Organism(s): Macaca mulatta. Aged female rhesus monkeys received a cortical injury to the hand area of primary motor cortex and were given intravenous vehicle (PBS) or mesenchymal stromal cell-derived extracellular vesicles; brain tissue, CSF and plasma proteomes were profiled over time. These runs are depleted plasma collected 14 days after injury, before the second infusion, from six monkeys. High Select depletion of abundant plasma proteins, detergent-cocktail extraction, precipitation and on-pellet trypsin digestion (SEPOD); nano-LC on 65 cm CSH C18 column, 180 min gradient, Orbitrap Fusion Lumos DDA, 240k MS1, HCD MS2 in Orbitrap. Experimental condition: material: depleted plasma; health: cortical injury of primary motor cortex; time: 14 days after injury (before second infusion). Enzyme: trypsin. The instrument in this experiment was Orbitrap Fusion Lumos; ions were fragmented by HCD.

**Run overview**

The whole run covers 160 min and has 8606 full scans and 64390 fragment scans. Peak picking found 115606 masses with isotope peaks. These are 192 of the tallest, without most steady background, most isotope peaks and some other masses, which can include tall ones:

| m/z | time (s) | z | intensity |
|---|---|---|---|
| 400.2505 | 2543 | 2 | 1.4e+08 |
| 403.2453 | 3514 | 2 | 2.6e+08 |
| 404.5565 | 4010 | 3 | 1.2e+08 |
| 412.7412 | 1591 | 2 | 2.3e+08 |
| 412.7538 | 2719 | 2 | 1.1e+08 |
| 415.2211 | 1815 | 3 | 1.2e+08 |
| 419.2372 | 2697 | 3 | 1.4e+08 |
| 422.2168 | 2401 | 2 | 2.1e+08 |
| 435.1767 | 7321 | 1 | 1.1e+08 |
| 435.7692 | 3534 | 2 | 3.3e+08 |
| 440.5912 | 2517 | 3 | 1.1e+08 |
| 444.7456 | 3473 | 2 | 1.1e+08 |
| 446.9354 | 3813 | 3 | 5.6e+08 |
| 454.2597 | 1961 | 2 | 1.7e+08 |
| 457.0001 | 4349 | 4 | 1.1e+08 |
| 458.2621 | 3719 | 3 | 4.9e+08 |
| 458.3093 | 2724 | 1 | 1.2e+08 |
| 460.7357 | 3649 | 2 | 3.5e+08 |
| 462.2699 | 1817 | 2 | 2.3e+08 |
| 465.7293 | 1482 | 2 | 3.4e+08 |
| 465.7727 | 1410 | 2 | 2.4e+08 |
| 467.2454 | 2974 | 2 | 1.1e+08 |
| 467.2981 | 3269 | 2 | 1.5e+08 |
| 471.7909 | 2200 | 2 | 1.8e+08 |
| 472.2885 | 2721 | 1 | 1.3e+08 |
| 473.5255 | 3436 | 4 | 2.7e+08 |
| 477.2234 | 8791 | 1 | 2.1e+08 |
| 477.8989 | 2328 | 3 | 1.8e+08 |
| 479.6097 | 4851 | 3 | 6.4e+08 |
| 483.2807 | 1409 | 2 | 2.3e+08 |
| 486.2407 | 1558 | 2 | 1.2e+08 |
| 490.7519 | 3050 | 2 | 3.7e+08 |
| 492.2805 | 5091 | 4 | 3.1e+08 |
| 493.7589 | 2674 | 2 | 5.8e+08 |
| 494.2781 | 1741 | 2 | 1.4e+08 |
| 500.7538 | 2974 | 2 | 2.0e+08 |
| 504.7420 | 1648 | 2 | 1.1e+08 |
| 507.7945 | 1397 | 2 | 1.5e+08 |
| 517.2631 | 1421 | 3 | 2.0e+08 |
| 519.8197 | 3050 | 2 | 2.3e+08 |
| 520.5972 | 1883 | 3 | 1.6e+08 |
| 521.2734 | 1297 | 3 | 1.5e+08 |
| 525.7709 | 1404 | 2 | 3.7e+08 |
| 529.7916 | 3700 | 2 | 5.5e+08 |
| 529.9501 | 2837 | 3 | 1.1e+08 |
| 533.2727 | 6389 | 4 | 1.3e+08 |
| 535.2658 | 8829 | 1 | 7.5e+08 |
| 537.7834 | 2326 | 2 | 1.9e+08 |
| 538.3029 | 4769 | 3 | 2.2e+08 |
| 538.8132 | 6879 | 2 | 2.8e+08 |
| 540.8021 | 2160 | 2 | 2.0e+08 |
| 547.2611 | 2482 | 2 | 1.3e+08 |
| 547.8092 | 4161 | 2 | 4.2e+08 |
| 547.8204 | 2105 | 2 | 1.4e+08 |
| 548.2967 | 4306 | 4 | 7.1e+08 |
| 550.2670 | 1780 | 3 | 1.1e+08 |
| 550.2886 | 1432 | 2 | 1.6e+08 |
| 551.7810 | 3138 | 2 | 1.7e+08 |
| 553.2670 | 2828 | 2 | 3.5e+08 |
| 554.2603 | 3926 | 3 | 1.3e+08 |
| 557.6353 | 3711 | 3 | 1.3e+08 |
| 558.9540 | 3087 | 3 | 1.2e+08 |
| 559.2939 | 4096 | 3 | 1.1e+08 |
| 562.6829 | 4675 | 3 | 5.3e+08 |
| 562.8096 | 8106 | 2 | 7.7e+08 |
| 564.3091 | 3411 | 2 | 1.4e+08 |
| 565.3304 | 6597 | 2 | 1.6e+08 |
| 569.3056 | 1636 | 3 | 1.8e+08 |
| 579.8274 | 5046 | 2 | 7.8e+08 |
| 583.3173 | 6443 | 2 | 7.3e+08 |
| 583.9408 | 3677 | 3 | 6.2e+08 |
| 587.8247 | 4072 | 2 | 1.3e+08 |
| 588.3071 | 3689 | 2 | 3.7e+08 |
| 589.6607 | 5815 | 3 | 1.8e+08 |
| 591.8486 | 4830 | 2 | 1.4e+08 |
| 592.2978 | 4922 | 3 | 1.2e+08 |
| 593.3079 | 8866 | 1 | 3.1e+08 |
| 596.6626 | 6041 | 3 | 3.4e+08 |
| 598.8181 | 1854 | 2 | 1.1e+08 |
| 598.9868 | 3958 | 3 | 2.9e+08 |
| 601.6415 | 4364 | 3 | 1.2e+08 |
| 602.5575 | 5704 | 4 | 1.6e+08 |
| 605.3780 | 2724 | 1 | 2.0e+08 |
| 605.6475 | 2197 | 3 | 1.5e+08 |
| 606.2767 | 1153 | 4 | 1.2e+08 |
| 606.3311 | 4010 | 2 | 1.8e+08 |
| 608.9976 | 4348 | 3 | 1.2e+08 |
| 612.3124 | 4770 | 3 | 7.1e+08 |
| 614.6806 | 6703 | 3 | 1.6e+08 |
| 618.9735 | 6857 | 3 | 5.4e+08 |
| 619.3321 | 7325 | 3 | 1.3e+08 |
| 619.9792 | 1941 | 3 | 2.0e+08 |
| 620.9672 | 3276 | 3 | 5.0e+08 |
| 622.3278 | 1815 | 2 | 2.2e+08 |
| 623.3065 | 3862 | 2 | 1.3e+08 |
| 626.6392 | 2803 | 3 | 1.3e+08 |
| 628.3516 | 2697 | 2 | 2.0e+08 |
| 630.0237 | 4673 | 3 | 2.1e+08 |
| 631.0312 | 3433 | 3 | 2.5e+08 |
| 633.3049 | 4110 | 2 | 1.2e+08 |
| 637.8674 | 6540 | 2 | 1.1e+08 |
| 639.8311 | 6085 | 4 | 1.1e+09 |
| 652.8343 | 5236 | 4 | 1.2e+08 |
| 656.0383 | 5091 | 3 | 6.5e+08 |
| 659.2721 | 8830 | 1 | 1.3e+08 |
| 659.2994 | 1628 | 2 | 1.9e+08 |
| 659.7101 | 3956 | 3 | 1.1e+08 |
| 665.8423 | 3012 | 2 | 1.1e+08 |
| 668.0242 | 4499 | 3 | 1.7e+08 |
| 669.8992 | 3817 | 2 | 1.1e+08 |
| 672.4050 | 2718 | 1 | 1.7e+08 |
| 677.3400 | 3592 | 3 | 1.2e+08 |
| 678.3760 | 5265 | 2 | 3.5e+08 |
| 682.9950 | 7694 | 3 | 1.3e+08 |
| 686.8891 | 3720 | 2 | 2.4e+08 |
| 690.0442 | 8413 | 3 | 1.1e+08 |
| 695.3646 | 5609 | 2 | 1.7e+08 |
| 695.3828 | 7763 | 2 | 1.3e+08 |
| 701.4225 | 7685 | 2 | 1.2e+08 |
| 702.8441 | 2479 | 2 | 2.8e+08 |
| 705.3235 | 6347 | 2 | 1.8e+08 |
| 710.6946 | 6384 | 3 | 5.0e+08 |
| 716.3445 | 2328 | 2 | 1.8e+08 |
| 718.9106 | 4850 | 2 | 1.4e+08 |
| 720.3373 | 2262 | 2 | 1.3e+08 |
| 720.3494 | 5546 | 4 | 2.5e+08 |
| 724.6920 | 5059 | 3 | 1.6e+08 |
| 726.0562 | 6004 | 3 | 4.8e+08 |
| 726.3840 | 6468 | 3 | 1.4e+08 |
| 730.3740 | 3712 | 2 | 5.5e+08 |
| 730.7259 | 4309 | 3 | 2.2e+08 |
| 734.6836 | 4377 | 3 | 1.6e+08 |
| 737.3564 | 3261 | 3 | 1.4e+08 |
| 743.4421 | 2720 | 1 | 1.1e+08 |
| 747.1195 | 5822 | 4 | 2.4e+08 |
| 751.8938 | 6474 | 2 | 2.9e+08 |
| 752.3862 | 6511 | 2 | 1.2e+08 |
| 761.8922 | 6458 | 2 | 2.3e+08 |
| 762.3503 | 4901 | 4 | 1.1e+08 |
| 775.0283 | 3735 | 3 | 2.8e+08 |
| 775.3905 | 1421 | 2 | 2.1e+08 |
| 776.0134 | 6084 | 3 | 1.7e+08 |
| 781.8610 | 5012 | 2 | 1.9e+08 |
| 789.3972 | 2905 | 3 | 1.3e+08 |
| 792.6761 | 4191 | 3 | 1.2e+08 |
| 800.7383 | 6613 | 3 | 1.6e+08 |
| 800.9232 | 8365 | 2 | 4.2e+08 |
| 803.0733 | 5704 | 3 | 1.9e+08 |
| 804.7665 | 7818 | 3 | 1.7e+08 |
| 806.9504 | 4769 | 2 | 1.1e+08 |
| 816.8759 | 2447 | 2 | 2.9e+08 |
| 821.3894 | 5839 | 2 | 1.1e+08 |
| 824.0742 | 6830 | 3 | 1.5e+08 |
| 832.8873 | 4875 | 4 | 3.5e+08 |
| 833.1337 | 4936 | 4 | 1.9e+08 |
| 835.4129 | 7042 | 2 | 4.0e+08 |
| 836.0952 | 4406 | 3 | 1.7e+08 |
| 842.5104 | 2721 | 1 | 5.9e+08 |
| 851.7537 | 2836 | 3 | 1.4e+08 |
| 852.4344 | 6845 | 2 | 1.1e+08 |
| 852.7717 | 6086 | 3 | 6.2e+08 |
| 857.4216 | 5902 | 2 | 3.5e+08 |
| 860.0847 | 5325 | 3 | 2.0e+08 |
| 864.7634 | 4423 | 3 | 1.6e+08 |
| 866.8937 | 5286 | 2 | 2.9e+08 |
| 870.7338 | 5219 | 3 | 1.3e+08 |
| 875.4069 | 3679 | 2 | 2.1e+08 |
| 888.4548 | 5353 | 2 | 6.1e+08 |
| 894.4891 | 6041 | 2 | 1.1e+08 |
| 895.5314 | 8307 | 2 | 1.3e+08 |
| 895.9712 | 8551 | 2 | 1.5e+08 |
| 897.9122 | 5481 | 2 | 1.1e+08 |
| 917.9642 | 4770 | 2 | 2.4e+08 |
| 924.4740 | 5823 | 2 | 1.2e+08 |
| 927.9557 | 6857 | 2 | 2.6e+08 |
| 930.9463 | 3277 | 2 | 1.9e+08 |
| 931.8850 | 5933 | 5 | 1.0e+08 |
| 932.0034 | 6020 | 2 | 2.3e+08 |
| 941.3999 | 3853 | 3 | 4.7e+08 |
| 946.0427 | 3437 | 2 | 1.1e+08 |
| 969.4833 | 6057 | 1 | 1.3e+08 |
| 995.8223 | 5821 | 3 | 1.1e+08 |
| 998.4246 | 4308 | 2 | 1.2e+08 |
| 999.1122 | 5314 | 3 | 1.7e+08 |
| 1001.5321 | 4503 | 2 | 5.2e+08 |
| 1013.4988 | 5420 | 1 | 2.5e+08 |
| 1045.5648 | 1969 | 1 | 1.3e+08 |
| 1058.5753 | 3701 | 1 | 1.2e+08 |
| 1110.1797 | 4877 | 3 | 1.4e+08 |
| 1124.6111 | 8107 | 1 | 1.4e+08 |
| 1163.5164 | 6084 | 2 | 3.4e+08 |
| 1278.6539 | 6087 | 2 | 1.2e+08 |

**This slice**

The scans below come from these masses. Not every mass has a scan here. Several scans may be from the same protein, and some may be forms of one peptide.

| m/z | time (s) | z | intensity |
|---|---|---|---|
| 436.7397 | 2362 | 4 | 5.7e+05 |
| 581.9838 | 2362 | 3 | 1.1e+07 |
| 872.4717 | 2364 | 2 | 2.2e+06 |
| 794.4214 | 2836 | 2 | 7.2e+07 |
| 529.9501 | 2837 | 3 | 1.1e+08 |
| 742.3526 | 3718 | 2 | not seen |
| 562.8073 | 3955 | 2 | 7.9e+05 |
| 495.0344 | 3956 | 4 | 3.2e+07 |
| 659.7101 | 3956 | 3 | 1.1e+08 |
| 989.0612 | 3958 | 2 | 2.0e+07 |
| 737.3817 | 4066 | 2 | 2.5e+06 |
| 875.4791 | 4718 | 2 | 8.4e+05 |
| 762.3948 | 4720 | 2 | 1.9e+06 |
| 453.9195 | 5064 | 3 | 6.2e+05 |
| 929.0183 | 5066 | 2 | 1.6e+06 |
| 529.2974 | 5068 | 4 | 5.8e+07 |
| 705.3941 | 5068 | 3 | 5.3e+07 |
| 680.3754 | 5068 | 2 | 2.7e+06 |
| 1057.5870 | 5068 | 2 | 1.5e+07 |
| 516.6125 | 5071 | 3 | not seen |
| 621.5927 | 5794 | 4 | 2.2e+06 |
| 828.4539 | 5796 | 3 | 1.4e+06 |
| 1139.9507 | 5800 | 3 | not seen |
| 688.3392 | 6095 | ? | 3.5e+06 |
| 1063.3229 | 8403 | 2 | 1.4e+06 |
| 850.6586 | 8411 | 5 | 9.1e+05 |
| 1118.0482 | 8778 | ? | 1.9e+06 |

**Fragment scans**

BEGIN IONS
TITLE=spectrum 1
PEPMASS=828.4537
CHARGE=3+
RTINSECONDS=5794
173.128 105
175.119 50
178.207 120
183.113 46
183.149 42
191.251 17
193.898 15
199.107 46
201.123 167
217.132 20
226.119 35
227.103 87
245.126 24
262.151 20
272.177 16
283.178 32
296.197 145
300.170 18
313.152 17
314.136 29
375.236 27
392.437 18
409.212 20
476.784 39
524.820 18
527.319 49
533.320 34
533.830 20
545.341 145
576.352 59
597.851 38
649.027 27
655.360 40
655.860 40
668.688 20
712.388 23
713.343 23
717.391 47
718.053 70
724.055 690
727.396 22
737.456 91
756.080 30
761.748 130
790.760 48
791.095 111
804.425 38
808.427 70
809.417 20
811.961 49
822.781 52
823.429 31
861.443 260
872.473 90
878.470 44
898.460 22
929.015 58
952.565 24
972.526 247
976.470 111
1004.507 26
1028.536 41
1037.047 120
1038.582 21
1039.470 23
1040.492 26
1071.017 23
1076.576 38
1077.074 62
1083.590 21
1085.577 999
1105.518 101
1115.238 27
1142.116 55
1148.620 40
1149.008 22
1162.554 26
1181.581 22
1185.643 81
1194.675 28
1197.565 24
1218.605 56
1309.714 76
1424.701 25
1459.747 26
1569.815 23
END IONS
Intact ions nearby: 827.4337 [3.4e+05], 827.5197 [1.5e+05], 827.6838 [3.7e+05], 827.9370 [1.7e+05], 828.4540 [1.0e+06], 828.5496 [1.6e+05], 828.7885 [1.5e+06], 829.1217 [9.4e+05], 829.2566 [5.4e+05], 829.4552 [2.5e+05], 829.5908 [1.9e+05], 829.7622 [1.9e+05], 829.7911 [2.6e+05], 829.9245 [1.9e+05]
Peptide: ISLPESLKRIQIEDGSGDAVLSR
Assignment confidence: very high
From: Complement C3 (C3, H9EXI6)
Fragment matches:
a2	173.128
y1	175.119
b2-18	183.113
PE-28 internal	199.107
b2	201.123
PE internal	227.103
y2-17	245.126
y2	262.151
b3-18	296.197
PES internal	314.136
y3	375.236
y5	545.341
y7	717.391
y20^3	724.055
y21^3	761.748
y22^3	790.760
y22^3 isotope	791.095
y8	804.425
y15^2	808.427
b14^2	811.961
prec-17^3	822.781
y9	861.443
y16^2	872.473
y17^2	929.015
y18^2	972.526
y10	976.470
y19-17^2	1028.536
y19^2	1037.047
y20-18^2	1076.576
y20-17^2	1077.074
y20^2	1085.577
y11	1105.518
y21^2	1142.116
y22^2	1185.643
y12	1218.605
y14	1459.747

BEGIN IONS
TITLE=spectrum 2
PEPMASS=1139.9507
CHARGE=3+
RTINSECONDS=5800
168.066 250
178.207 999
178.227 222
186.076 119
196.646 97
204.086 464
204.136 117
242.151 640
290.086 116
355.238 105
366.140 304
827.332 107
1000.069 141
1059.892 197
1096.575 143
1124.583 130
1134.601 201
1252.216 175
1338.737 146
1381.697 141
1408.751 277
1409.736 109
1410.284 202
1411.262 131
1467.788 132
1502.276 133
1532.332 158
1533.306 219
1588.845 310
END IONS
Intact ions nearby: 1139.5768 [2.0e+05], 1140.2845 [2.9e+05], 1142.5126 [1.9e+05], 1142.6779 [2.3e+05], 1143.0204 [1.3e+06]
Peptide: IQIEDGSGDAVLSRKVLLDGVQNPRPEDLVGK
Assignment confidence: low
From: Complement C3 (C3, H9EXI6), if the peptide is right
Fragment matches:
y2	204.136
b2	242.151
b3	355.238
y23^2	1252.216
y13	1408.751
y27^2	1410.284
y28^2	1467.788
y29^2	1532.332
y30^2	1588.845

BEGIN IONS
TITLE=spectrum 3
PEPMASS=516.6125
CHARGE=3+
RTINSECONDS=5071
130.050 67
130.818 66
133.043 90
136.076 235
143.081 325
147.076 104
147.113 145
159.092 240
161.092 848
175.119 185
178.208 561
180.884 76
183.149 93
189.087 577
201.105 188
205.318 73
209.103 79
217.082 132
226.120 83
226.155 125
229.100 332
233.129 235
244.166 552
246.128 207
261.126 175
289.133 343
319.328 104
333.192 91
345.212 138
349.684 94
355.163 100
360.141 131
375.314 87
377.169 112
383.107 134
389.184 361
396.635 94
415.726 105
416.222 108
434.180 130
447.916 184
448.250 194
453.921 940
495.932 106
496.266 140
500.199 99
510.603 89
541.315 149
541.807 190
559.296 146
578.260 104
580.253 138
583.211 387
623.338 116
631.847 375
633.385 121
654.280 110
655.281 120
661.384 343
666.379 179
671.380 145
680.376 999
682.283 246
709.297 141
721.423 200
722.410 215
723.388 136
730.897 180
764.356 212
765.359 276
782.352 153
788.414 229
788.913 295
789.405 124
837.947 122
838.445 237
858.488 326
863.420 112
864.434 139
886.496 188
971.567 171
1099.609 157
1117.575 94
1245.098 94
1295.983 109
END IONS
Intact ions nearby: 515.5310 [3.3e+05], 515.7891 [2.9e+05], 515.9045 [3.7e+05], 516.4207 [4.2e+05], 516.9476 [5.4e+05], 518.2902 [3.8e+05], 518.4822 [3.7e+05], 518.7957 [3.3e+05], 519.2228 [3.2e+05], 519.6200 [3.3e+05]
Peptide: TSPYQIHFTKTPK
Assignment confidence: very high
From: Complement C3 (C3, H9EXI6)
Fragment matches:
imm Y	136.076
y1	147.113
a2	161.092
b2	189.087
y2-18	226.155
y2	244.166
y3	345.212
PYQ internal	389.184
y11^3	453.921
prec-18^3	510.603
y9-18^2	541.315
y9-17^2	541.807
y10-17^2	623.338
y10^2	631.847
y11-18^2	671.380
y11^2	680.376
y6	721.423
y7	858.488
y8	971.567
y9	1099.609

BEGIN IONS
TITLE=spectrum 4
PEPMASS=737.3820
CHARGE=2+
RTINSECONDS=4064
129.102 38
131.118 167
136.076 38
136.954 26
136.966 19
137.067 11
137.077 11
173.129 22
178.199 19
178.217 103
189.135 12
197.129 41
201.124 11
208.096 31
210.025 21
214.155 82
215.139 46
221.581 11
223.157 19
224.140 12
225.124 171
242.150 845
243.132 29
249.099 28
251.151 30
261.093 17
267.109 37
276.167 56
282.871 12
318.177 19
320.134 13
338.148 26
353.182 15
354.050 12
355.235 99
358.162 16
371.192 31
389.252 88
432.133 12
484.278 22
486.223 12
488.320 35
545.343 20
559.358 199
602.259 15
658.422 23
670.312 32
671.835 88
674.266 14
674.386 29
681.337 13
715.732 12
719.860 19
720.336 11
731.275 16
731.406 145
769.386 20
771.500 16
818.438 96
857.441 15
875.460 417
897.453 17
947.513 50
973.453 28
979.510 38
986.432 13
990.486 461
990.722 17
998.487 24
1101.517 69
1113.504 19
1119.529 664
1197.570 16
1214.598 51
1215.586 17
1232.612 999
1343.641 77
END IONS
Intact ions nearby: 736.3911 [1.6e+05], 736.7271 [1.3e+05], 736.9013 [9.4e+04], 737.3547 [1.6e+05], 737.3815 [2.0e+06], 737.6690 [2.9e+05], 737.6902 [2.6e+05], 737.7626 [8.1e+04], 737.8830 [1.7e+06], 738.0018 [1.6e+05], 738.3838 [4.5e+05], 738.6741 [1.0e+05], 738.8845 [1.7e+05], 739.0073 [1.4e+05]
Peptide: IQIEDGSGDAVLSR(me)
Assignment confidence: high
From: Complement C3 (C3, H9EXI6)
Fragment matches:
LS-28 internal	173.129
y1	189.135
LS internal	201.124
a2	214.155
b2-18	224.140
b2-17	225.124
b2	242.150
y2	276.167
QIE-18 internal	353.182
b3	355.235
IED internal	358.162
QIE internal	371.192
y3	389.252
b4	484.278
QIED internal	486.223
y4	488.320
y5	559.358
y13-18^2	671.835
y6	674.386
y7	731.406
y8	818.438
y9-18	857.441
y9	875.460
y10-17	973.453
y10	990.486
y11-18	1101.517
y11	1119.529
y12-18	1214.598
y12-17	1215.586
y12	1232.612
y13-17	1343.641

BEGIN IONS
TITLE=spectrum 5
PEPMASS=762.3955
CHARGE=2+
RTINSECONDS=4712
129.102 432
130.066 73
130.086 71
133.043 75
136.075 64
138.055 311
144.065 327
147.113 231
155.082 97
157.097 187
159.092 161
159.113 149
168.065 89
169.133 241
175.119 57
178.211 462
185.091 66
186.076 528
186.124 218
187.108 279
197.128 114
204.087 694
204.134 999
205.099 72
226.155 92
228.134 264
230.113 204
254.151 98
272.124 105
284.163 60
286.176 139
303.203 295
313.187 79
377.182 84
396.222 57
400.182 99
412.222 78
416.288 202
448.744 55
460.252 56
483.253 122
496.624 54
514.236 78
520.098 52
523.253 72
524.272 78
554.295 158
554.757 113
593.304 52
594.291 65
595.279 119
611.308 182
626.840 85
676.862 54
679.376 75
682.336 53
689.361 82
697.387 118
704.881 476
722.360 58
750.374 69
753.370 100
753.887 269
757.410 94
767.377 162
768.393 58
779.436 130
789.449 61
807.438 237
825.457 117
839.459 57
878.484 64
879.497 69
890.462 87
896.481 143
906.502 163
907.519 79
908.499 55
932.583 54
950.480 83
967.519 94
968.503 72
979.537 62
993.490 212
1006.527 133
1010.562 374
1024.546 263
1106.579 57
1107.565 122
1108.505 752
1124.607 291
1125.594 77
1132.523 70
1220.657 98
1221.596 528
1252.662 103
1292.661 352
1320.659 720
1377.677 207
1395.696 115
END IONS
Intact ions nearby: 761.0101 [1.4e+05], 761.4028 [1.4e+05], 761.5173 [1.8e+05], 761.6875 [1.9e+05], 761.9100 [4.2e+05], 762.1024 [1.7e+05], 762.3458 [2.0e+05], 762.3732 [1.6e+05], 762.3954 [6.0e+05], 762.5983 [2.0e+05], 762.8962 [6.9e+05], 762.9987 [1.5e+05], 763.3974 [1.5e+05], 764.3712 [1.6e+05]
Peptide: DGVQNPRPEDLVGK
Assignment confidence: very high
From: Complement C3 (C3, H9EXI6)
Fragment matches:
y1-18	129.102
y1-17	130.086
y1	147.113
GV internal	157.097
y2-18	186.124
y2-17	187.108
y2	204.134
VQ internal	228.134
b3	272.124
y3-17	286.176
y3	303.203
b4	400.182
y4	416.288
y8-17^2	448.744
y10-17^2	554.295
b10^2	554.757
PEDLVG internal	611.308
y11^2	626.840
y13^2	704.881
prec-17^2	753.887
y7	757.410
b7	767.377
y8-17	896.481
y9	1010.562
b10	1108.505
y10	1124.607
b11	1221.596
y11	1252.662
a12	1292.661
b12	1320.659
b13	1377.677

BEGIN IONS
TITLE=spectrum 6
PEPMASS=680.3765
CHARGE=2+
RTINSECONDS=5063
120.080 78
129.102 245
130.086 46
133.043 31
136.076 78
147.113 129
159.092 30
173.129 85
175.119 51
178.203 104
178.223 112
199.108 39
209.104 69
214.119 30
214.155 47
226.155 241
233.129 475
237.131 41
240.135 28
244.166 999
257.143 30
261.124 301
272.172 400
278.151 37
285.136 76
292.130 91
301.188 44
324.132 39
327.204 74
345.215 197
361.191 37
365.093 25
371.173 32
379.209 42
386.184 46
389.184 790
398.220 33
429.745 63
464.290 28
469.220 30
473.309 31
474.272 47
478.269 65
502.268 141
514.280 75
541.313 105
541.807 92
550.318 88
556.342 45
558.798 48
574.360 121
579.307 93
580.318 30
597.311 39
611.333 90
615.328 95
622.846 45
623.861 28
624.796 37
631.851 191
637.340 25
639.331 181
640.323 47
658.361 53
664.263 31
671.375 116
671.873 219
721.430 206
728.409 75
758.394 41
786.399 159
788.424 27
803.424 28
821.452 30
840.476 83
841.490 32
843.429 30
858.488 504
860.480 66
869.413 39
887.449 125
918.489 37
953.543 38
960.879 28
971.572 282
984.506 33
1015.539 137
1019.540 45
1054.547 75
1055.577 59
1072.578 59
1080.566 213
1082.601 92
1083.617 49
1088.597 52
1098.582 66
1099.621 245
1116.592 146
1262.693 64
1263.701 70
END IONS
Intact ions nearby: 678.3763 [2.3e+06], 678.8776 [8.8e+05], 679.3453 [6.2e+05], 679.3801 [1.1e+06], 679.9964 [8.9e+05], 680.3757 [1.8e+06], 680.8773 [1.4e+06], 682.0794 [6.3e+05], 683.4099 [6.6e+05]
Against scan 3, this peptide measures about 188.08 Da lighter. Shared peaks include scan 3's y1, y2, y3, y6, y7, y8, y9 and y10^2.
Peptide: PYQIHFTKTPK
Assignment confidence: very high
From: Complement C3 (C3, H9EXI6)
Fragment matches:
imm F	120.080
y1-18	129.102
y1-17	130.086
imm Y	136.076
y1	147.113
TP internal	199.108
y2-18	226.155
a2	233.129
y2	244.166
b2	261.124
HF internal	285.136
YQ internal	292.130
y3-18	327.204
y3	345.215
a3	361.191
b3-18	371.173
QIH internal	379.209
HFT internal	386.184
b3	389.184
IHF internal	398.220
y7^2	429.745
y4	473.309
a4	474.272
FTKT internal	478.269
b4	502.268
HFTK internal	514.280
y9-18^2	541.313
y9-17^2	541.807
y9^2	550.318
y5-18	556.342
b9^2	558.798
y5	574.360
a5	611.333
y10-18^2	622.846
y10^2	631.851
b5	639.331
prec-18^2	671.375
prec-17^2	671.873
y6	721.430
b6	786.399
y7-18	840.476
y7	858.488
b7	887.449
y8	971.572
b8	1015.539
y9-17	1082.601
a9	1088.597
b9-18	1098.582
y9	1099.621
b9	1116.592
y10	1262.693
y10 isotope	1263.701

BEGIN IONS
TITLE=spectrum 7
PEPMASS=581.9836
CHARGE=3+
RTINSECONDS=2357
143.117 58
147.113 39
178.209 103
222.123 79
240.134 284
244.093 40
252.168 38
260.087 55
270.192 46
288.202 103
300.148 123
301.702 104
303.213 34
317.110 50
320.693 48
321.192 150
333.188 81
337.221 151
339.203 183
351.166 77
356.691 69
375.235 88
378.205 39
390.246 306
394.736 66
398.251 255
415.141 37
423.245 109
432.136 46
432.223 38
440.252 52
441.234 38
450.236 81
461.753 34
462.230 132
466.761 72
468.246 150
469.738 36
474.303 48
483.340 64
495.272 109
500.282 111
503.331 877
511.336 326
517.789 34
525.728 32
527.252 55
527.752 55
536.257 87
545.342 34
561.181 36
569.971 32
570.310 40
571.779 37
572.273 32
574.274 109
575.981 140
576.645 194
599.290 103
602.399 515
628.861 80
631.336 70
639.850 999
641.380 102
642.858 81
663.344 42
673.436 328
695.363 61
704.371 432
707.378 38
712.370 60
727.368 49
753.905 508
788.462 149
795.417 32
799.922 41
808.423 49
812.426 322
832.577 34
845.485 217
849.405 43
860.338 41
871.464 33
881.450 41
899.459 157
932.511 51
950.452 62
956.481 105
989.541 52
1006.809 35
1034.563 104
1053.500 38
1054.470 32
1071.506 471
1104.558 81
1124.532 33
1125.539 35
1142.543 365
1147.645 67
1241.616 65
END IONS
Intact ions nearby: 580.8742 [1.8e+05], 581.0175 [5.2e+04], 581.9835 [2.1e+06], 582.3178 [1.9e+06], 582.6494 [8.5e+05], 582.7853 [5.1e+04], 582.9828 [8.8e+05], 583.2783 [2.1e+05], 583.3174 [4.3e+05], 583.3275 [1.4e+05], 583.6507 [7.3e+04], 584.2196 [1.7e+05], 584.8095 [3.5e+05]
Peptide: RIQIEDGSGDAVLSRK
Assignment confidence: very high
From: Complement C3 (C3, H9EXI6)
Fragment matches:
y1	147.113
GDA internal	244.093
y4^2	252.168
DGS internal	260.087
b2	270.192
y5^2	301.702
y2	303.213
DGSG internal	317.110
b5^2	320.693
y6^2	337.221
b6^2	378.205
y3	390.246
y7^2	394.736
b3	398.251
y8^2	423.245
b8^2	450.236
y9^2	466.761
b9-18^2	469.738
a4	483.340
y10^2	495.272
y4	503.331
b4	511.336
b10-18^2	527.252
b10-18^2 isotope	527.752
b10^2	536.257
b11^2	571.779
prec-18^3	575.981
y5	602.399
y6	673.436
y7	788.462
b7	812.426
y8	845.485
a8	871.464
b8-18	881.450
b8	899.459
y9	932.511
b9	956.481
y10	989.541
b10-18	1053.500
b10-17	1054.470
b10	1071.506
y11	1104.558
b11-18	1124.532
b11-18 isotope	1125.539
b11	1142.543
b12	1241.616

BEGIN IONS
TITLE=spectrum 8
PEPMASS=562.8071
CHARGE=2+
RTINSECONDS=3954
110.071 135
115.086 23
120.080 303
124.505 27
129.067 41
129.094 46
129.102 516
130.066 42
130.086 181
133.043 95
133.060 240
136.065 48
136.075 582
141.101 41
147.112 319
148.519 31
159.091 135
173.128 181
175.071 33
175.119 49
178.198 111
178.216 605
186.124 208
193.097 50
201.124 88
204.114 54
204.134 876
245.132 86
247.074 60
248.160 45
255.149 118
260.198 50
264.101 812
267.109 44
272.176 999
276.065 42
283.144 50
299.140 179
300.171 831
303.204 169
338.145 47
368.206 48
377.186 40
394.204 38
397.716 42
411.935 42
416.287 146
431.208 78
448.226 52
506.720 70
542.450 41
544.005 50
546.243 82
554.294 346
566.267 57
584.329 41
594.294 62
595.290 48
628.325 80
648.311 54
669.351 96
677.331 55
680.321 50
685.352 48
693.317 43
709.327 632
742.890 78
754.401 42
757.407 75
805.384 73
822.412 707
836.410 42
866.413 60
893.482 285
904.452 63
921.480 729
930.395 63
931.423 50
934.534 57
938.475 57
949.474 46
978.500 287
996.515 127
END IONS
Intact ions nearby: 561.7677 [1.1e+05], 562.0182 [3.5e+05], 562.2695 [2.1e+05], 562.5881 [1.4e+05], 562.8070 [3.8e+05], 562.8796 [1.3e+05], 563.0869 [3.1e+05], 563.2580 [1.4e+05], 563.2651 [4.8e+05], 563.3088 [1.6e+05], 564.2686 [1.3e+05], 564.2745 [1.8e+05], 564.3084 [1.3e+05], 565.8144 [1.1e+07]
Relative to scan 5, this peptide measures about 399.18 Da lighter. Shared peaks include that scan's y1, y2, y3, y4 and y7. Moved by the same mass: scan 5's b7 to 368.206 (b3 here), b10 to 709.327 (b6 here), b11 to 822.412 (b7 here), b12 to 921.480 (b8 here), b13 to 978.500 (b9 here).
Peptide: NPRPEDLVGK
Assignment confidence: very high
From: Complement C3 (C3, H9EXI6)
Fragment matches:
y1-18	129.102
y1-17	130.086
y1	147.112
y2-18	186.124
y2	204.134
y3	303.204
b3	368.206
y4	416.287
b4-17	448.226
prec-17^2	554.294
b5	594.294
b6	709.327
y7	757.407
b7-17	805.384
b7	822.412
a8	893.482
b8-17	904.452
b8	921.480
b9	978.500

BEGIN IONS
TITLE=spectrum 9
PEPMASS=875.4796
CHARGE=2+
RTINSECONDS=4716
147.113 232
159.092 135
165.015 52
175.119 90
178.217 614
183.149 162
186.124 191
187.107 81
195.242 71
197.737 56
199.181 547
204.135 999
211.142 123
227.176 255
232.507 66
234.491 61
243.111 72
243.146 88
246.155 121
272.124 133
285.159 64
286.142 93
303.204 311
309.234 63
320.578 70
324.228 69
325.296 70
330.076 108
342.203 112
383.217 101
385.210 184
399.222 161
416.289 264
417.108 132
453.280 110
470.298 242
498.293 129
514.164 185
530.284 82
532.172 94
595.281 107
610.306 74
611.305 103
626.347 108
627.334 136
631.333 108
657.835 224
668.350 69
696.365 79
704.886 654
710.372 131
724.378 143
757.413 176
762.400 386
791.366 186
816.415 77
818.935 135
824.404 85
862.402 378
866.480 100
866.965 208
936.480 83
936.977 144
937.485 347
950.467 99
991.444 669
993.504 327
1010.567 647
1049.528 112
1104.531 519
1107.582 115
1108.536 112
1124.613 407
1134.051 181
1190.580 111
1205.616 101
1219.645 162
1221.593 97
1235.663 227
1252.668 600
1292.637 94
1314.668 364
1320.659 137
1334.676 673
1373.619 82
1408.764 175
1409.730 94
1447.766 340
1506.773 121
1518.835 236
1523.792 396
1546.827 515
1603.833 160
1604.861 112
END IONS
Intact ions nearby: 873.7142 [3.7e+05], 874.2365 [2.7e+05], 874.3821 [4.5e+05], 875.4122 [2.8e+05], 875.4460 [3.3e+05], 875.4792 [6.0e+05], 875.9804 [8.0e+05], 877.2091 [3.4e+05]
Relative to scan 5, this peptide measures about 226.17 Da heavier. The peaks in common include scan 5's y2, y3, y4, y7, y9, y10, y11 and y13^2. Moved by the same mass: scan 5's b3 to 498.293 (b5 here), b4 to 626.347 (b6 here), b10 to 1334.676 (b12 here), b11 to 1447.766 (b13 here), b12 to 1546.827 (b14 here).
Peptide: LLDGVQNPRPEDLVGK
Assignment confidence: very high
From: Complement C3 (C3, H9EXI6)
Fragment matches:
y1	147.113
y2-18	186.124
y2-17	187.107
a2	199.181
y2	204.135
b2	227.176
QN internal	243.111
DGV internal	272.124
GVQ internal	285.159
LDG internal	286.142
y3	303.204
b3	342.203
LDGV internal	385.210
b4	399.222
y4	416.289
a5	470.298
b5	498.293
PRPED internal	595.281
PEDLVG internal	611.305
b6	626.347
y13-17^2	696.365
y13^2	704.886
b13^2	724.378
y7	757.413
y14^2	762.400
y15^2	818.935
prec-18^2	866.480
prec-17^2	866.965
y9	1010.567
y10-17	1107.582
y10	1124.613
b11	1219.645
y11	1252.668
b12	1334.676
y13	1408.764
b13	1447.766
y14-17	1506.773
a14	1518.835
y14	1523.792
b14	1546.827
b15	1603.833

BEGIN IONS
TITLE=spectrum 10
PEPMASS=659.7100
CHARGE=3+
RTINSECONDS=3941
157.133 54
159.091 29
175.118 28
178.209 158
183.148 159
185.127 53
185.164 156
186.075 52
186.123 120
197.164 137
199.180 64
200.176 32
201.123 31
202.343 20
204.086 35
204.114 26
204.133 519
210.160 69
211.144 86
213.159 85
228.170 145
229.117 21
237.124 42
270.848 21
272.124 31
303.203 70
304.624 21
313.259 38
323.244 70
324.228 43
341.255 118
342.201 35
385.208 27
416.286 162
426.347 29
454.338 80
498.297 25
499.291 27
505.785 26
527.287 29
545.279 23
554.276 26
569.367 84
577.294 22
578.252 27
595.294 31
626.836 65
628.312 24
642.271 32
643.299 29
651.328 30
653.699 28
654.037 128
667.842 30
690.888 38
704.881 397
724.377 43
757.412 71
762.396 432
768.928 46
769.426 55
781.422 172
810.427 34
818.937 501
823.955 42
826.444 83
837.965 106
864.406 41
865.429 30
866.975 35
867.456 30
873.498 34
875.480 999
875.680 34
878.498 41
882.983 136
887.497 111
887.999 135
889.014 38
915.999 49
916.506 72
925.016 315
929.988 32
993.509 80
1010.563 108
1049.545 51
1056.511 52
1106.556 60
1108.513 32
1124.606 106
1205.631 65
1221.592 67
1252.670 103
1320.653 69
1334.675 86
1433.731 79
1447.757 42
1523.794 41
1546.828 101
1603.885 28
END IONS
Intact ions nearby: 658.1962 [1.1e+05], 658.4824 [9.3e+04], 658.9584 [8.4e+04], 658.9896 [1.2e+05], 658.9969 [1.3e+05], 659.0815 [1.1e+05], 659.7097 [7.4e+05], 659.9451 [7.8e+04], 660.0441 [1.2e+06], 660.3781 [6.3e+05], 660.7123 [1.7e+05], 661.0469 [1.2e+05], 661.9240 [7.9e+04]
Against scan 9, this peptide measures about 227.16 Da heavier. Recurring here: scan 9's y7, y9, y10, y11, y13^2, y14, y14^2 and y15^2. Moved by the same mass, divided by the ion's charge: scan 9's b2 to 454.338 (b4 here), b3 to 569.367 (b5 here), b13^2 to 837.965 (b15^2 here).
Peptide: KVLLDGVQNPRPEDLVGK
Assignment confidence: very high
From: Complement C3 (C3, H9EXI6)
Fragment matches:
VL-28 internal	185.164
y2-18	186.123
a2	200.176
LD-28 internal	201.123
y2	204.133
b2-18	210.160
b2-17	211.144
VL internal	213.159
b2	228.170
LD internal	229.117
DGV internal	272.124
y3	303.203
a3	313.259
b3-18	323.244
b3-17	324.228
b3	341.255
LLD internal	342.201
LDGV internal	385.208
y4	416.286
a4	426.347
b4	454.338
y9^2	505.785
b5	569.367
y11^2	626.836
prec-18^3	653.699
prec-17^3	654.037
y13^2	704.881
y7	757.412
y14^2	762.396
b14^2	781.422
y15-17^2	810.427
y15^2	818.937
b15^2	837.965
y16^2	875.480
b16-18^2	878.498
b16^2	887.497
b16^2 isotope	887.999
b17^2	915.999
y17-17^2	916.506
y17^2	925.016
y9	1010.563
y10	1124.606
y11	1252.670
y14	1523.794

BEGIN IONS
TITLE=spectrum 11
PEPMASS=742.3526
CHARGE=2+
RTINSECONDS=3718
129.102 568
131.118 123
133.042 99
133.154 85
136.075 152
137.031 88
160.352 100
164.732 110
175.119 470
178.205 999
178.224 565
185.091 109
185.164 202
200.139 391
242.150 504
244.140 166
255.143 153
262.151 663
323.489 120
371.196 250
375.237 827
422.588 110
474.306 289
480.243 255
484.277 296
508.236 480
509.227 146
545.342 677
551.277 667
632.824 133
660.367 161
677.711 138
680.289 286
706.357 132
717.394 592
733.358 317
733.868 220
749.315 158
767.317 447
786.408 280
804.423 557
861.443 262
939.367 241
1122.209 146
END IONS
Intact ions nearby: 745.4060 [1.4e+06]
Relative to scan 1, the neutral mass is about 999.65 Da lighter. Recurring here: that scan's y1, y2, y3, y5, y7, y8 and y9.
Peptide: IQIEDGSGDAVLSR, carrying an aluminium ion in place of three protons (+23.958 Da) at an undetermined site
Assignment confidence: high
From: Complement C3 (C3, H9EXI6)
Fragment matches:
y1	175.119
b2	242.150
y2-18	244.140
y2	262.151
y3	375.237
y4	474.306
a4	480.243
b4	508.236
y5	545.342
y6	660.367
b6	680.289
y7	717.394
prec-18^2	733.358
b7-18	749.315
b7	767.317
y8-18	786.408
y8	804.423
y9	861.443
b9	939.367

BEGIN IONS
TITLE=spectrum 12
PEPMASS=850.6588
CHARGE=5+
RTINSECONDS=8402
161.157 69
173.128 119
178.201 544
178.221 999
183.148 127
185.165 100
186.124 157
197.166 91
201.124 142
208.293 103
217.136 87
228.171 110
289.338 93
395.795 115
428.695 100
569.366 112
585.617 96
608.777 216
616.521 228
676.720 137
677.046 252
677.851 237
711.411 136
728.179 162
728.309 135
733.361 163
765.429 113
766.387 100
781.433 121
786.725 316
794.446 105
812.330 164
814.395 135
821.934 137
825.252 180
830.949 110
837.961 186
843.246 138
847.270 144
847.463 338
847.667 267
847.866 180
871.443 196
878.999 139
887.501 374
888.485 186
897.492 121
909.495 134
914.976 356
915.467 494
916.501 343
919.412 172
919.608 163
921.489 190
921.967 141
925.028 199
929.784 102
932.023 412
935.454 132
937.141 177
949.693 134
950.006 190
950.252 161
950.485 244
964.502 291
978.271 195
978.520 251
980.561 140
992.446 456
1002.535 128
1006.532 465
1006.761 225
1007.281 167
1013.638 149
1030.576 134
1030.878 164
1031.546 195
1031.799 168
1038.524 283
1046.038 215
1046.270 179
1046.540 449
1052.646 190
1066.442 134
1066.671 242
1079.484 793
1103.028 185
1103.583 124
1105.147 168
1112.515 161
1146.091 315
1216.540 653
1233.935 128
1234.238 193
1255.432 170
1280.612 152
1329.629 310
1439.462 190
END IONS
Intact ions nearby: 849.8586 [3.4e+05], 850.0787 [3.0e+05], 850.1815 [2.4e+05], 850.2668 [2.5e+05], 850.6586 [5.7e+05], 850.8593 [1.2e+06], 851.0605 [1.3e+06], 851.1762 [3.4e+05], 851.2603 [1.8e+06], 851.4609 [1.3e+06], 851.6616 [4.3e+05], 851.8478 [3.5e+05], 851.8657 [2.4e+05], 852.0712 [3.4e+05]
Relative to scan 10, the neutral mass is about 2272.15 Da heavier. The peaks in common include that scan's b2, b5, b14^2, b15^2 and b16^2.
Peptide: KVLLDGVQNPRPEDLVGKSLYVSVTVILHSGSDMVQAER
Assignment confidence: high
From: Complement C3 (C3, H9EXI6)
Fragment matches:
b2	228.171
b5	569.366
y11^2	608.777
y6	733.361
b14^2	781.433
b15^2	837.961
prec-17^5	847.270
prec-17^5 isotope	847.463
prec-17^5 2nd isotope	847.667
prec-17^5 3rd isotope	847.866
y16^2	871.443
b16-17^2	878.999
b16^2	887.501
y17^2	914.976
y18^2	964.502
y9	992.446
y19^2	1046.038
y19^2 isotope	1046.540
y10	1079.484
y21^2	1146.091
y11	1216.540
y12	1329.629

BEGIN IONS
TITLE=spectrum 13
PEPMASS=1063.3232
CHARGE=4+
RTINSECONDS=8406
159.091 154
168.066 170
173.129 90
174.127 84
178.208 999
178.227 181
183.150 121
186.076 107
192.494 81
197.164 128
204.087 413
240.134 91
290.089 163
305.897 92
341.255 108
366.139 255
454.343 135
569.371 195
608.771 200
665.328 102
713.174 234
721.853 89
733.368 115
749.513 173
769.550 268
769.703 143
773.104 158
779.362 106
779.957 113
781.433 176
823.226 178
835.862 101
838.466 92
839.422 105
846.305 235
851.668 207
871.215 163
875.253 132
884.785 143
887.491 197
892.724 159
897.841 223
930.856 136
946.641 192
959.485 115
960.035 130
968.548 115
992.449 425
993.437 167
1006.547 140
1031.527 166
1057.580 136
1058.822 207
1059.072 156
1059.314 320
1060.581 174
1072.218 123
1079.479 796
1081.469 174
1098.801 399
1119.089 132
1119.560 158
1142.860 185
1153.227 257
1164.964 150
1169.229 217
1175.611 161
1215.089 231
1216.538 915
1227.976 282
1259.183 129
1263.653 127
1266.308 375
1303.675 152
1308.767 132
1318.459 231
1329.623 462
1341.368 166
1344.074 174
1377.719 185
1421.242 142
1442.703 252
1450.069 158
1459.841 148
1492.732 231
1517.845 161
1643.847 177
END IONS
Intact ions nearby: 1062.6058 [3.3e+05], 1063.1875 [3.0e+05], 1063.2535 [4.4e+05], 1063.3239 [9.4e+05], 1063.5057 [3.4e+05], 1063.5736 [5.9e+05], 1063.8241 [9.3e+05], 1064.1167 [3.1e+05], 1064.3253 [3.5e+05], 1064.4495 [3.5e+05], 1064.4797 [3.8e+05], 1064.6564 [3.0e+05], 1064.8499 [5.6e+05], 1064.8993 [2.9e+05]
Peptide: KVLLDGVQNPRPEDLVGKSLYVSVTVILHSGSDMVQAER with an M+1 precursor
Assignment confidence: high
From: Complement C3 (C3, H9EXI6)
Fragment matches:
b3	341.255
b4	454.343
b5	569.371
y11^2	608.771
y13^2	721.853
y6	733.368
b14^2	781.433
b16^2	887.491
y9	992.449
prec-17^4	1058.822
prec-17^4 isotope	1059.072
prec-17^4 2nd isotope	1059.314
y10	1079.479
y32^3	1175.611
y11	1216.538
y36^3	1303.675
y12	1329.623
y37^3	1341.368
y13	1442.703

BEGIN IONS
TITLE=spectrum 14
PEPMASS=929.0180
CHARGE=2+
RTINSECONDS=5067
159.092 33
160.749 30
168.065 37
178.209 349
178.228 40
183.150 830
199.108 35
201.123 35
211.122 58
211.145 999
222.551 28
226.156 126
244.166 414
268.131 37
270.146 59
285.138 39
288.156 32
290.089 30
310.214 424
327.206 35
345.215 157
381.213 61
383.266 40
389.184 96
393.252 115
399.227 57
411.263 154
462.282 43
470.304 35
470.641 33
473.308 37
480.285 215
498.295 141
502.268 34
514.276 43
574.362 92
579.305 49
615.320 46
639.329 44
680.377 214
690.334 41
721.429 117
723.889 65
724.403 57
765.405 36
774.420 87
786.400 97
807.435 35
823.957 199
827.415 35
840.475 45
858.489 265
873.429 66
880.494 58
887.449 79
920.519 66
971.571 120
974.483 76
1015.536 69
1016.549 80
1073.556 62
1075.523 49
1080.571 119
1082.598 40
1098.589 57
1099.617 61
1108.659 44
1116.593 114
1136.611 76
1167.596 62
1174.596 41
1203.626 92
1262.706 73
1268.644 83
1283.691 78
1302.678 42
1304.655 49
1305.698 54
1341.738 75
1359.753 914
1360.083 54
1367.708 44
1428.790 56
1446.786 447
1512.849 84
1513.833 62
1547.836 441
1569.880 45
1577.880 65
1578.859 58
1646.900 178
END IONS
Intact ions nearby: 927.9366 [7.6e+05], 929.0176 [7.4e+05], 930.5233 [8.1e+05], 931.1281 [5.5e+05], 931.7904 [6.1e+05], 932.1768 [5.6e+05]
Compared with scan 3, the neutral mass is about 309.21 Da heavier. The peaks in common include scan 3's y2, y3, y6, y7, y8, y9 and y11^2. Shifted by that mass: that scan's b2 to 498.295 (b5 here).
Peptide: PIVTSPYQIHFTKTPK
Assignment confidence: very high
From: Complement C3 (C3, H9EXI6)
Fragment matches:
a2	183.150
TP internal	199.108
VT internal	201.123
b2	211.145
y2-18	226.156
y2	244.166
VTS-18 internal	270.146
HF internal	285.138
VTS internal	288.156
b3	310.214
y3-18	327.206
y3	345.215
a4	383.266
PYQ internal	389.184
b4-18	393.252
b4	411.263
y4	473.308
b5-18	480.285
b5	498.295
PYQI internal	502.268
HFTK internal	514.276
y5	574.362
PYQIH internal	639.329
y11^2	680.377
y6	721.429
y12^2	723.889
y13-18^2	765.405
y13^2	774.420
PYQIHF internal	786.400
b14^2	807.435
y14^2	823.957
y7-18	840.475
y7	858.489
y15^2	880.494
prec-17^2	920.519
y8	971.571
y9-17	1082.598
y9	1099.617
b10	1136.611
y10	1262.706
b11	1283.691
y11-18	1341.738
y11	1359.753
b12-17	1367.708
y12-18	1428.790
y12	1446.786
b13	1512.849
y13	1547.836
y14	1646.900

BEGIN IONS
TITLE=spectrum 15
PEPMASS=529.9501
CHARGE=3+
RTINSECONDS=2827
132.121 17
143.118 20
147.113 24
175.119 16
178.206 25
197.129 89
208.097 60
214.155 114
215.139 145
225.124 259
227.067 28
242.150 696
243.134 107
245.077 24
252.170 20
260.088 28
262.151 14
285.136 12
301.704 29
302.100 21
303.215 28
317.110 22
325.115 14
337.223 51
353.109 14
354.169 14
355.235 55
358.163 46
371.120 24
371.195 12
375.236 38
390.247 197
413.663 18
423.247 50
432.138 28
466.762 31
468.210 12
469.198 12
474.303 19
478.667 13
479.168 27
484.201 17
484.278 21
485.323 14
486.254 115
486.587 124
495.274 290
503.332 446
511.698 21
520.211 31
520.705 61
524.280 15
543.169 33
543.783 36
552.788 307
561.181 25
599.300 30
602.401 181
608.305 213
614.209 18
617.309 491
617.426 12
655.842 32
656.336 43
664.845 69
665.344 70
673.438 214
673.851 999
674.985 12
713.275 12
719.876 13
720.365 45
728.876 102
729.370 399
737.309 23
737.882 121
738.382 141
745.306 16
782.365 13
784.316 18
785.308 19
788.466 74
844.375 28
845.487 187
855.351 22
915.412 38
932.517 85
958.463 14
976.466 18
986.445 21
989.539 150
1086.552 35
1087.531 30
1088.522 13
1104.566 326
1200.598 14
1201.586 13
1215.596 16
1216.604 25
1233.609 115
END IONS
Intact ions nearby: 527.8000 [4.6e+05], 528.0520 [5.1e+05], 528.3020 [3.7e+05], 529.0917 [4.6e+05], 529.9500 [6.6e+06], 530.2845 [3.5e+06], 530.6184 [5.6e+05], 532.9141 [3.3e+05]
Against scan 7, this peptide measures about 156.10 Da lighter. The peaks in common include scan 7's y7, y8, y8^2, y9, y9^2, y10, y10^2 and y11. Shifted by that mass: scan 7's b3 to 242.150 (b2 here), b4 to 355.235 (b3 here), b10 to 915.412 (b9 here), b11 to 986.445 (b10 here).
Peptide: IQIEDGSGDAVLSRK
Assignment confidence: very high
From: Complement C3 (C3, H9EXI6)
Fragment matches:
y1	147.113
a2	214.155
IE-28 internal	215.139
b2-17	225.124
ED-18 internal	227.067
b2	242.150
IE internal	243.134
ED internal	245.077
y4^2	252.170
DGS internal	260.088
y5^2	301.704
EDG internal	302.100
y2	303.215
DGSG internal	317.110
y6^2	337.223
b3	355.235
IED internal	358.163
QIE internal	371.195
y3	390.247
y8^2	423.247
y9^2	466.762
b4	484.278
y4-18	485.323
y10^2	495.274
y4	503.332
prec-17^3	524.280
y11-18^2	543.783
y11^2	552.788
b5	599.300
y5	602.401
y12-18^2	608.305
y12^2	617.309
y13-18^2	664.845
y13-17^2	665.344
y6	673.438
y13^2	673.851
y14-18^2	728.876
y14-17^2	729.370
y14^2	737.882
y14^2 isotope	738.382
b8-18	782.365
y7	788.466
y8	845.487
b9	915.412
y9	932.517
b10	986.445
y10	989.539
y11-18	1086.552
y11	1104.566
y12-18	1215.596
y12	1233.609

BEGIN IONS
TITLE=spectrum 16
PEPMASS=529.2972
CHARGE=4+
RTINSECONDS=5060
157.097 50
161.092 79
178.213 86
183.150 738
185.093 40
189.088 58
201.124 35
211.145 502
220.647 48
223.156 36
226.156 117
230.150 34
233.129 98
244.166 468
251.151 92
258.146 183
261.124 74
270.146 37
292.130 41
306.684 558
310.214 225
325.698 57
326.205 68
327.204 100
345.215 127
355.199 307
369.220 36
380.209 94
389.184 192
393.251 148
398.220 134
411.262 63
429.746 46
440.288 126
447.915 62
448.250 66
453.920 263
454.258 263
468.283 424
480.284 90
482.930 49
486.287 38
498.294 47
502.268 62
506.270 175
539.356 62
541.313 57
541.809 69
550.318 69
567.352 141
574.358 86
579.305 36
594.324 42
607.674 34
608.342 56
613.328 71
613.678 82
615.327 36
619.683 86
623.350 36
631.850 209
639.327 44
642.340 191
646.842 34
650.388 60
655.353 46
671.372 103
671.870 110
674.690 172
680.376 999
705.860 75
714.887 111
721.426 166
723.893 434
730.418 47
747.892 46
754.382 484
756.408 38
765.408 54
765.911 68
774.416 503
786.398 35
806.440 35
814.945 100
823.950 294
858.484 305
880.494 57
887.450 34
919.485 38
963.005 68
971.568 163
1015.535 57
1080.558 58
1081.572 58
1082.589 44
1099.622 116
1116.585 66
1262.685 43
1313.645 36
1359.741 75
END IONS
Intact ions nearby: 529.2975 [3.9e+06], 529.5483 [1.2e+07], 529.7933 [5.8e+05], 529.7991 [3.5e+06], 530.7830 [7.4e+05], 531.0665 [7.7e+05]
Relative to scan 14, this peptide measures about 257.14 Da heavier. The two peak together, so the shorter may have broken off the longer in the ion source. The peaks in common include scan 14's y9, y10, y11, y11^2, y12^2, y13^2, y14^2 and y15^2. Shifted by that mass: scan 14's b2 to 468.283 (b5 here), b3 to 567.352 (b6 here).
Peptide: SGIPIVTSPYQIHFTKTPK
Assignment confidence: very high
From: Complement C3 (C3, H9EXI6)
Fragment matches:
SP-28 internal	157.097
TS-28 internal	161.092
IP-28 internal	183.150
SP internal	185.093
TS internal	189.088
VT internal	201.124
IP internal	211.145
IH-28 internal	223.156
y2-18	226.156
a3	230.150
PY-28 internal	233.129
y2	244.166
IH internal	251.151
b3	258.146
PY internal	261.124
YQ internal	292.130
PIV internal	310.214
y3-18	327.204
y3	345.215
b4	355.199
PYQ internal	389.184
IHF internal	398.220
PIVT internal	411.262
y7^2	429.746
a5	440.288
y11^3	453.920
y11^3 isotope	454.258
b5	468.283
y12^3	482.930
y8^2	486.287
PIVTS internal	498.294
PYQI internal	502.268
a6	539.356
y9-18^2	541.313
y9-17^2	541.809
y9^2	550.318
b6	567.352
y5	574.358
y16^3	619.683
y10^2	631.850
PYQIH internal	639.327
b7-18	650.388
y11-18^2	671.372
y11-18^2 isotope	671.870
y11^2	680.376
y12-18^2	714.887
y6	721.426
y12^2	723.893
y13-18^2	765.408
y13-17^2	765.911
y13^2	774.416
PYQIHF internal	786.398
y14-18^2	814.945
y14^2	823.950
y7	858.484
y15^2	880.494
y8	971.568
y9	1099.622
y10	1262.685
y11	1359.741

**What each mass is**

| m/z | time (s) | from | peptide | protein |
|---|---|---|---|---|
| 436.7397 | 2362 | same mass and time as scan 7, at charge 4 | RIQIEDGSGDAVLSRK | Complement C3 (H9EXI6) |
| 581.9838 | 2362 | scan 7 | RIQIEDGSGDAVLSRK | Complement C3 (H9EXI6) |
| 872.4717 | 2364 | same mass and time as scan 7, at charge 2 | RIQIEDGSGDAVLSRK | Complement C3 (H9EXI6) |
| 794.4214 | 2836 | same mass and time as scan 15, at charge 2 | IQIEDGSGDAVLSRK | Complement C3 (H9EXI6) |
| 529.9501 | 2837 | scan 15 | IQIEDGSGDAVLSRK | Complement C3 (H9EXI6) |
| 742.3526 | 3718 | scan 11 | IQIEDGSGDAVLSR with an aluminium ion in place of three protons (+23.958 Da); the site is not settled | Complement C3 (H9EXI6) |
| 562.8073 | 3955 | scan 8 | NPRPEDLVGK | Complement C3 (H9EXI6) |
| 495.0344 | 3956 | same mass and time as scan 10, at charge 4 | KVLLDGVQNPRPEDLVGK | Complement C3 (H9EXI6) |
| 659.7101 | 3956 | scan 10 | KVLLDGVQNPRPEDLVGK | Complement C3 (H9EXI6) |
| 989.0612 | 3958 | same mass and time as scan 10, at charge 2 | KVLLDGVQNPRPEDLVGK | Complement C3 (H9EXI6) |
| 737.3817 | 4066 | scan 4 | IQIEDGSGDAVLSR(me) | Complement C3 (H9EXI6) |
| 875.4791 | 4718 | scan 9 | LLDGVQNPRPEDLVGK | Complement C3 (H9EXI6) |
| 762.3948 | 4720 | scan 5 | DGVQNPRPEDLVGK | Complement C3 (H9EXI6) |
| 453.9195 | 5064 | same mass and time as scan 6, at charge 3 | PYQIHFTKTPK | Complement C3 (H9EXI6) |
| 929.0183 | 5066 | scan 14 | PIVTSPYQIHFTKTPK | Complement C3 (H9EXI6) |
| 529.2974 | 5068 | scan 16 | SGIPIVTSPYQIHFTKTPK | Complement C3 (H9EXI6) |
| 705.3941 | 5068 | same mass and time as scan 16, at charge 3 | SGIPIVTSPYQIHFTKTPK | Complement C3 (H9EXI6) |
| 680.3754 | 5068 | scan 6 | PYQIHFTKTPK | Complement C3 (H9EXI6) |
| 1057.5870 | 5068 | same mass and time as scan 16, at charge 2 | SGIPIVTSPYQIHFTKTPK | Complement C3 (H9EXI6) |
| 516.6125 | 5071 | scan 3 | TSPYQIHFTKTPK | Complement C3 (H9EXI6) |
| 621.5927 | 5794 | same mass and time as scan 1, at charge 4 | ISLPESLKRIQIEDGSGDAVLSR | Complement C3 (H9EXI6) |
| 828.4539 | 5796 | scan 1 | ISLPESLKRIQIEDGSGDAVLSR | Complement C3 (H9EXI6) |
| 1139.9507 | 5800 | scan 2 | IQIEDGSGDAVLSRKVLLDGVQNPRPEDLVGK (uncertain) | Complement C3 (H9EXI6), if the peptide is right |
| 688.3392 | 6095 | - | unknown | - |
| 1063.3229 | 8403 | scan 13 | KVLLDGVQNPRPEDLVGKSLYVSVTVILHSGSDMVQAER with an M+1 precursor | Complement C3 (H9EXI6) |
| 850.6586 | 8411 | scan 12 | KVLLDGVQNPRPEDLVGKSLYVSVTVILHSGSDMVQAER | Complement C3 (H9EXI6) |
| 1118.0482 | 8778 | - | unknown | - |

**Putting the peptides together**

- Scans 1, 3, 4, 5, 6, 7, 8, 9, 10, 11, 12, 13, 14, 15 and 16: 13 peptides of Complement C3 (C3, H9EXI6). These scans cover residues 282-362 of its 1663 residues. Scan 2 may belong here too.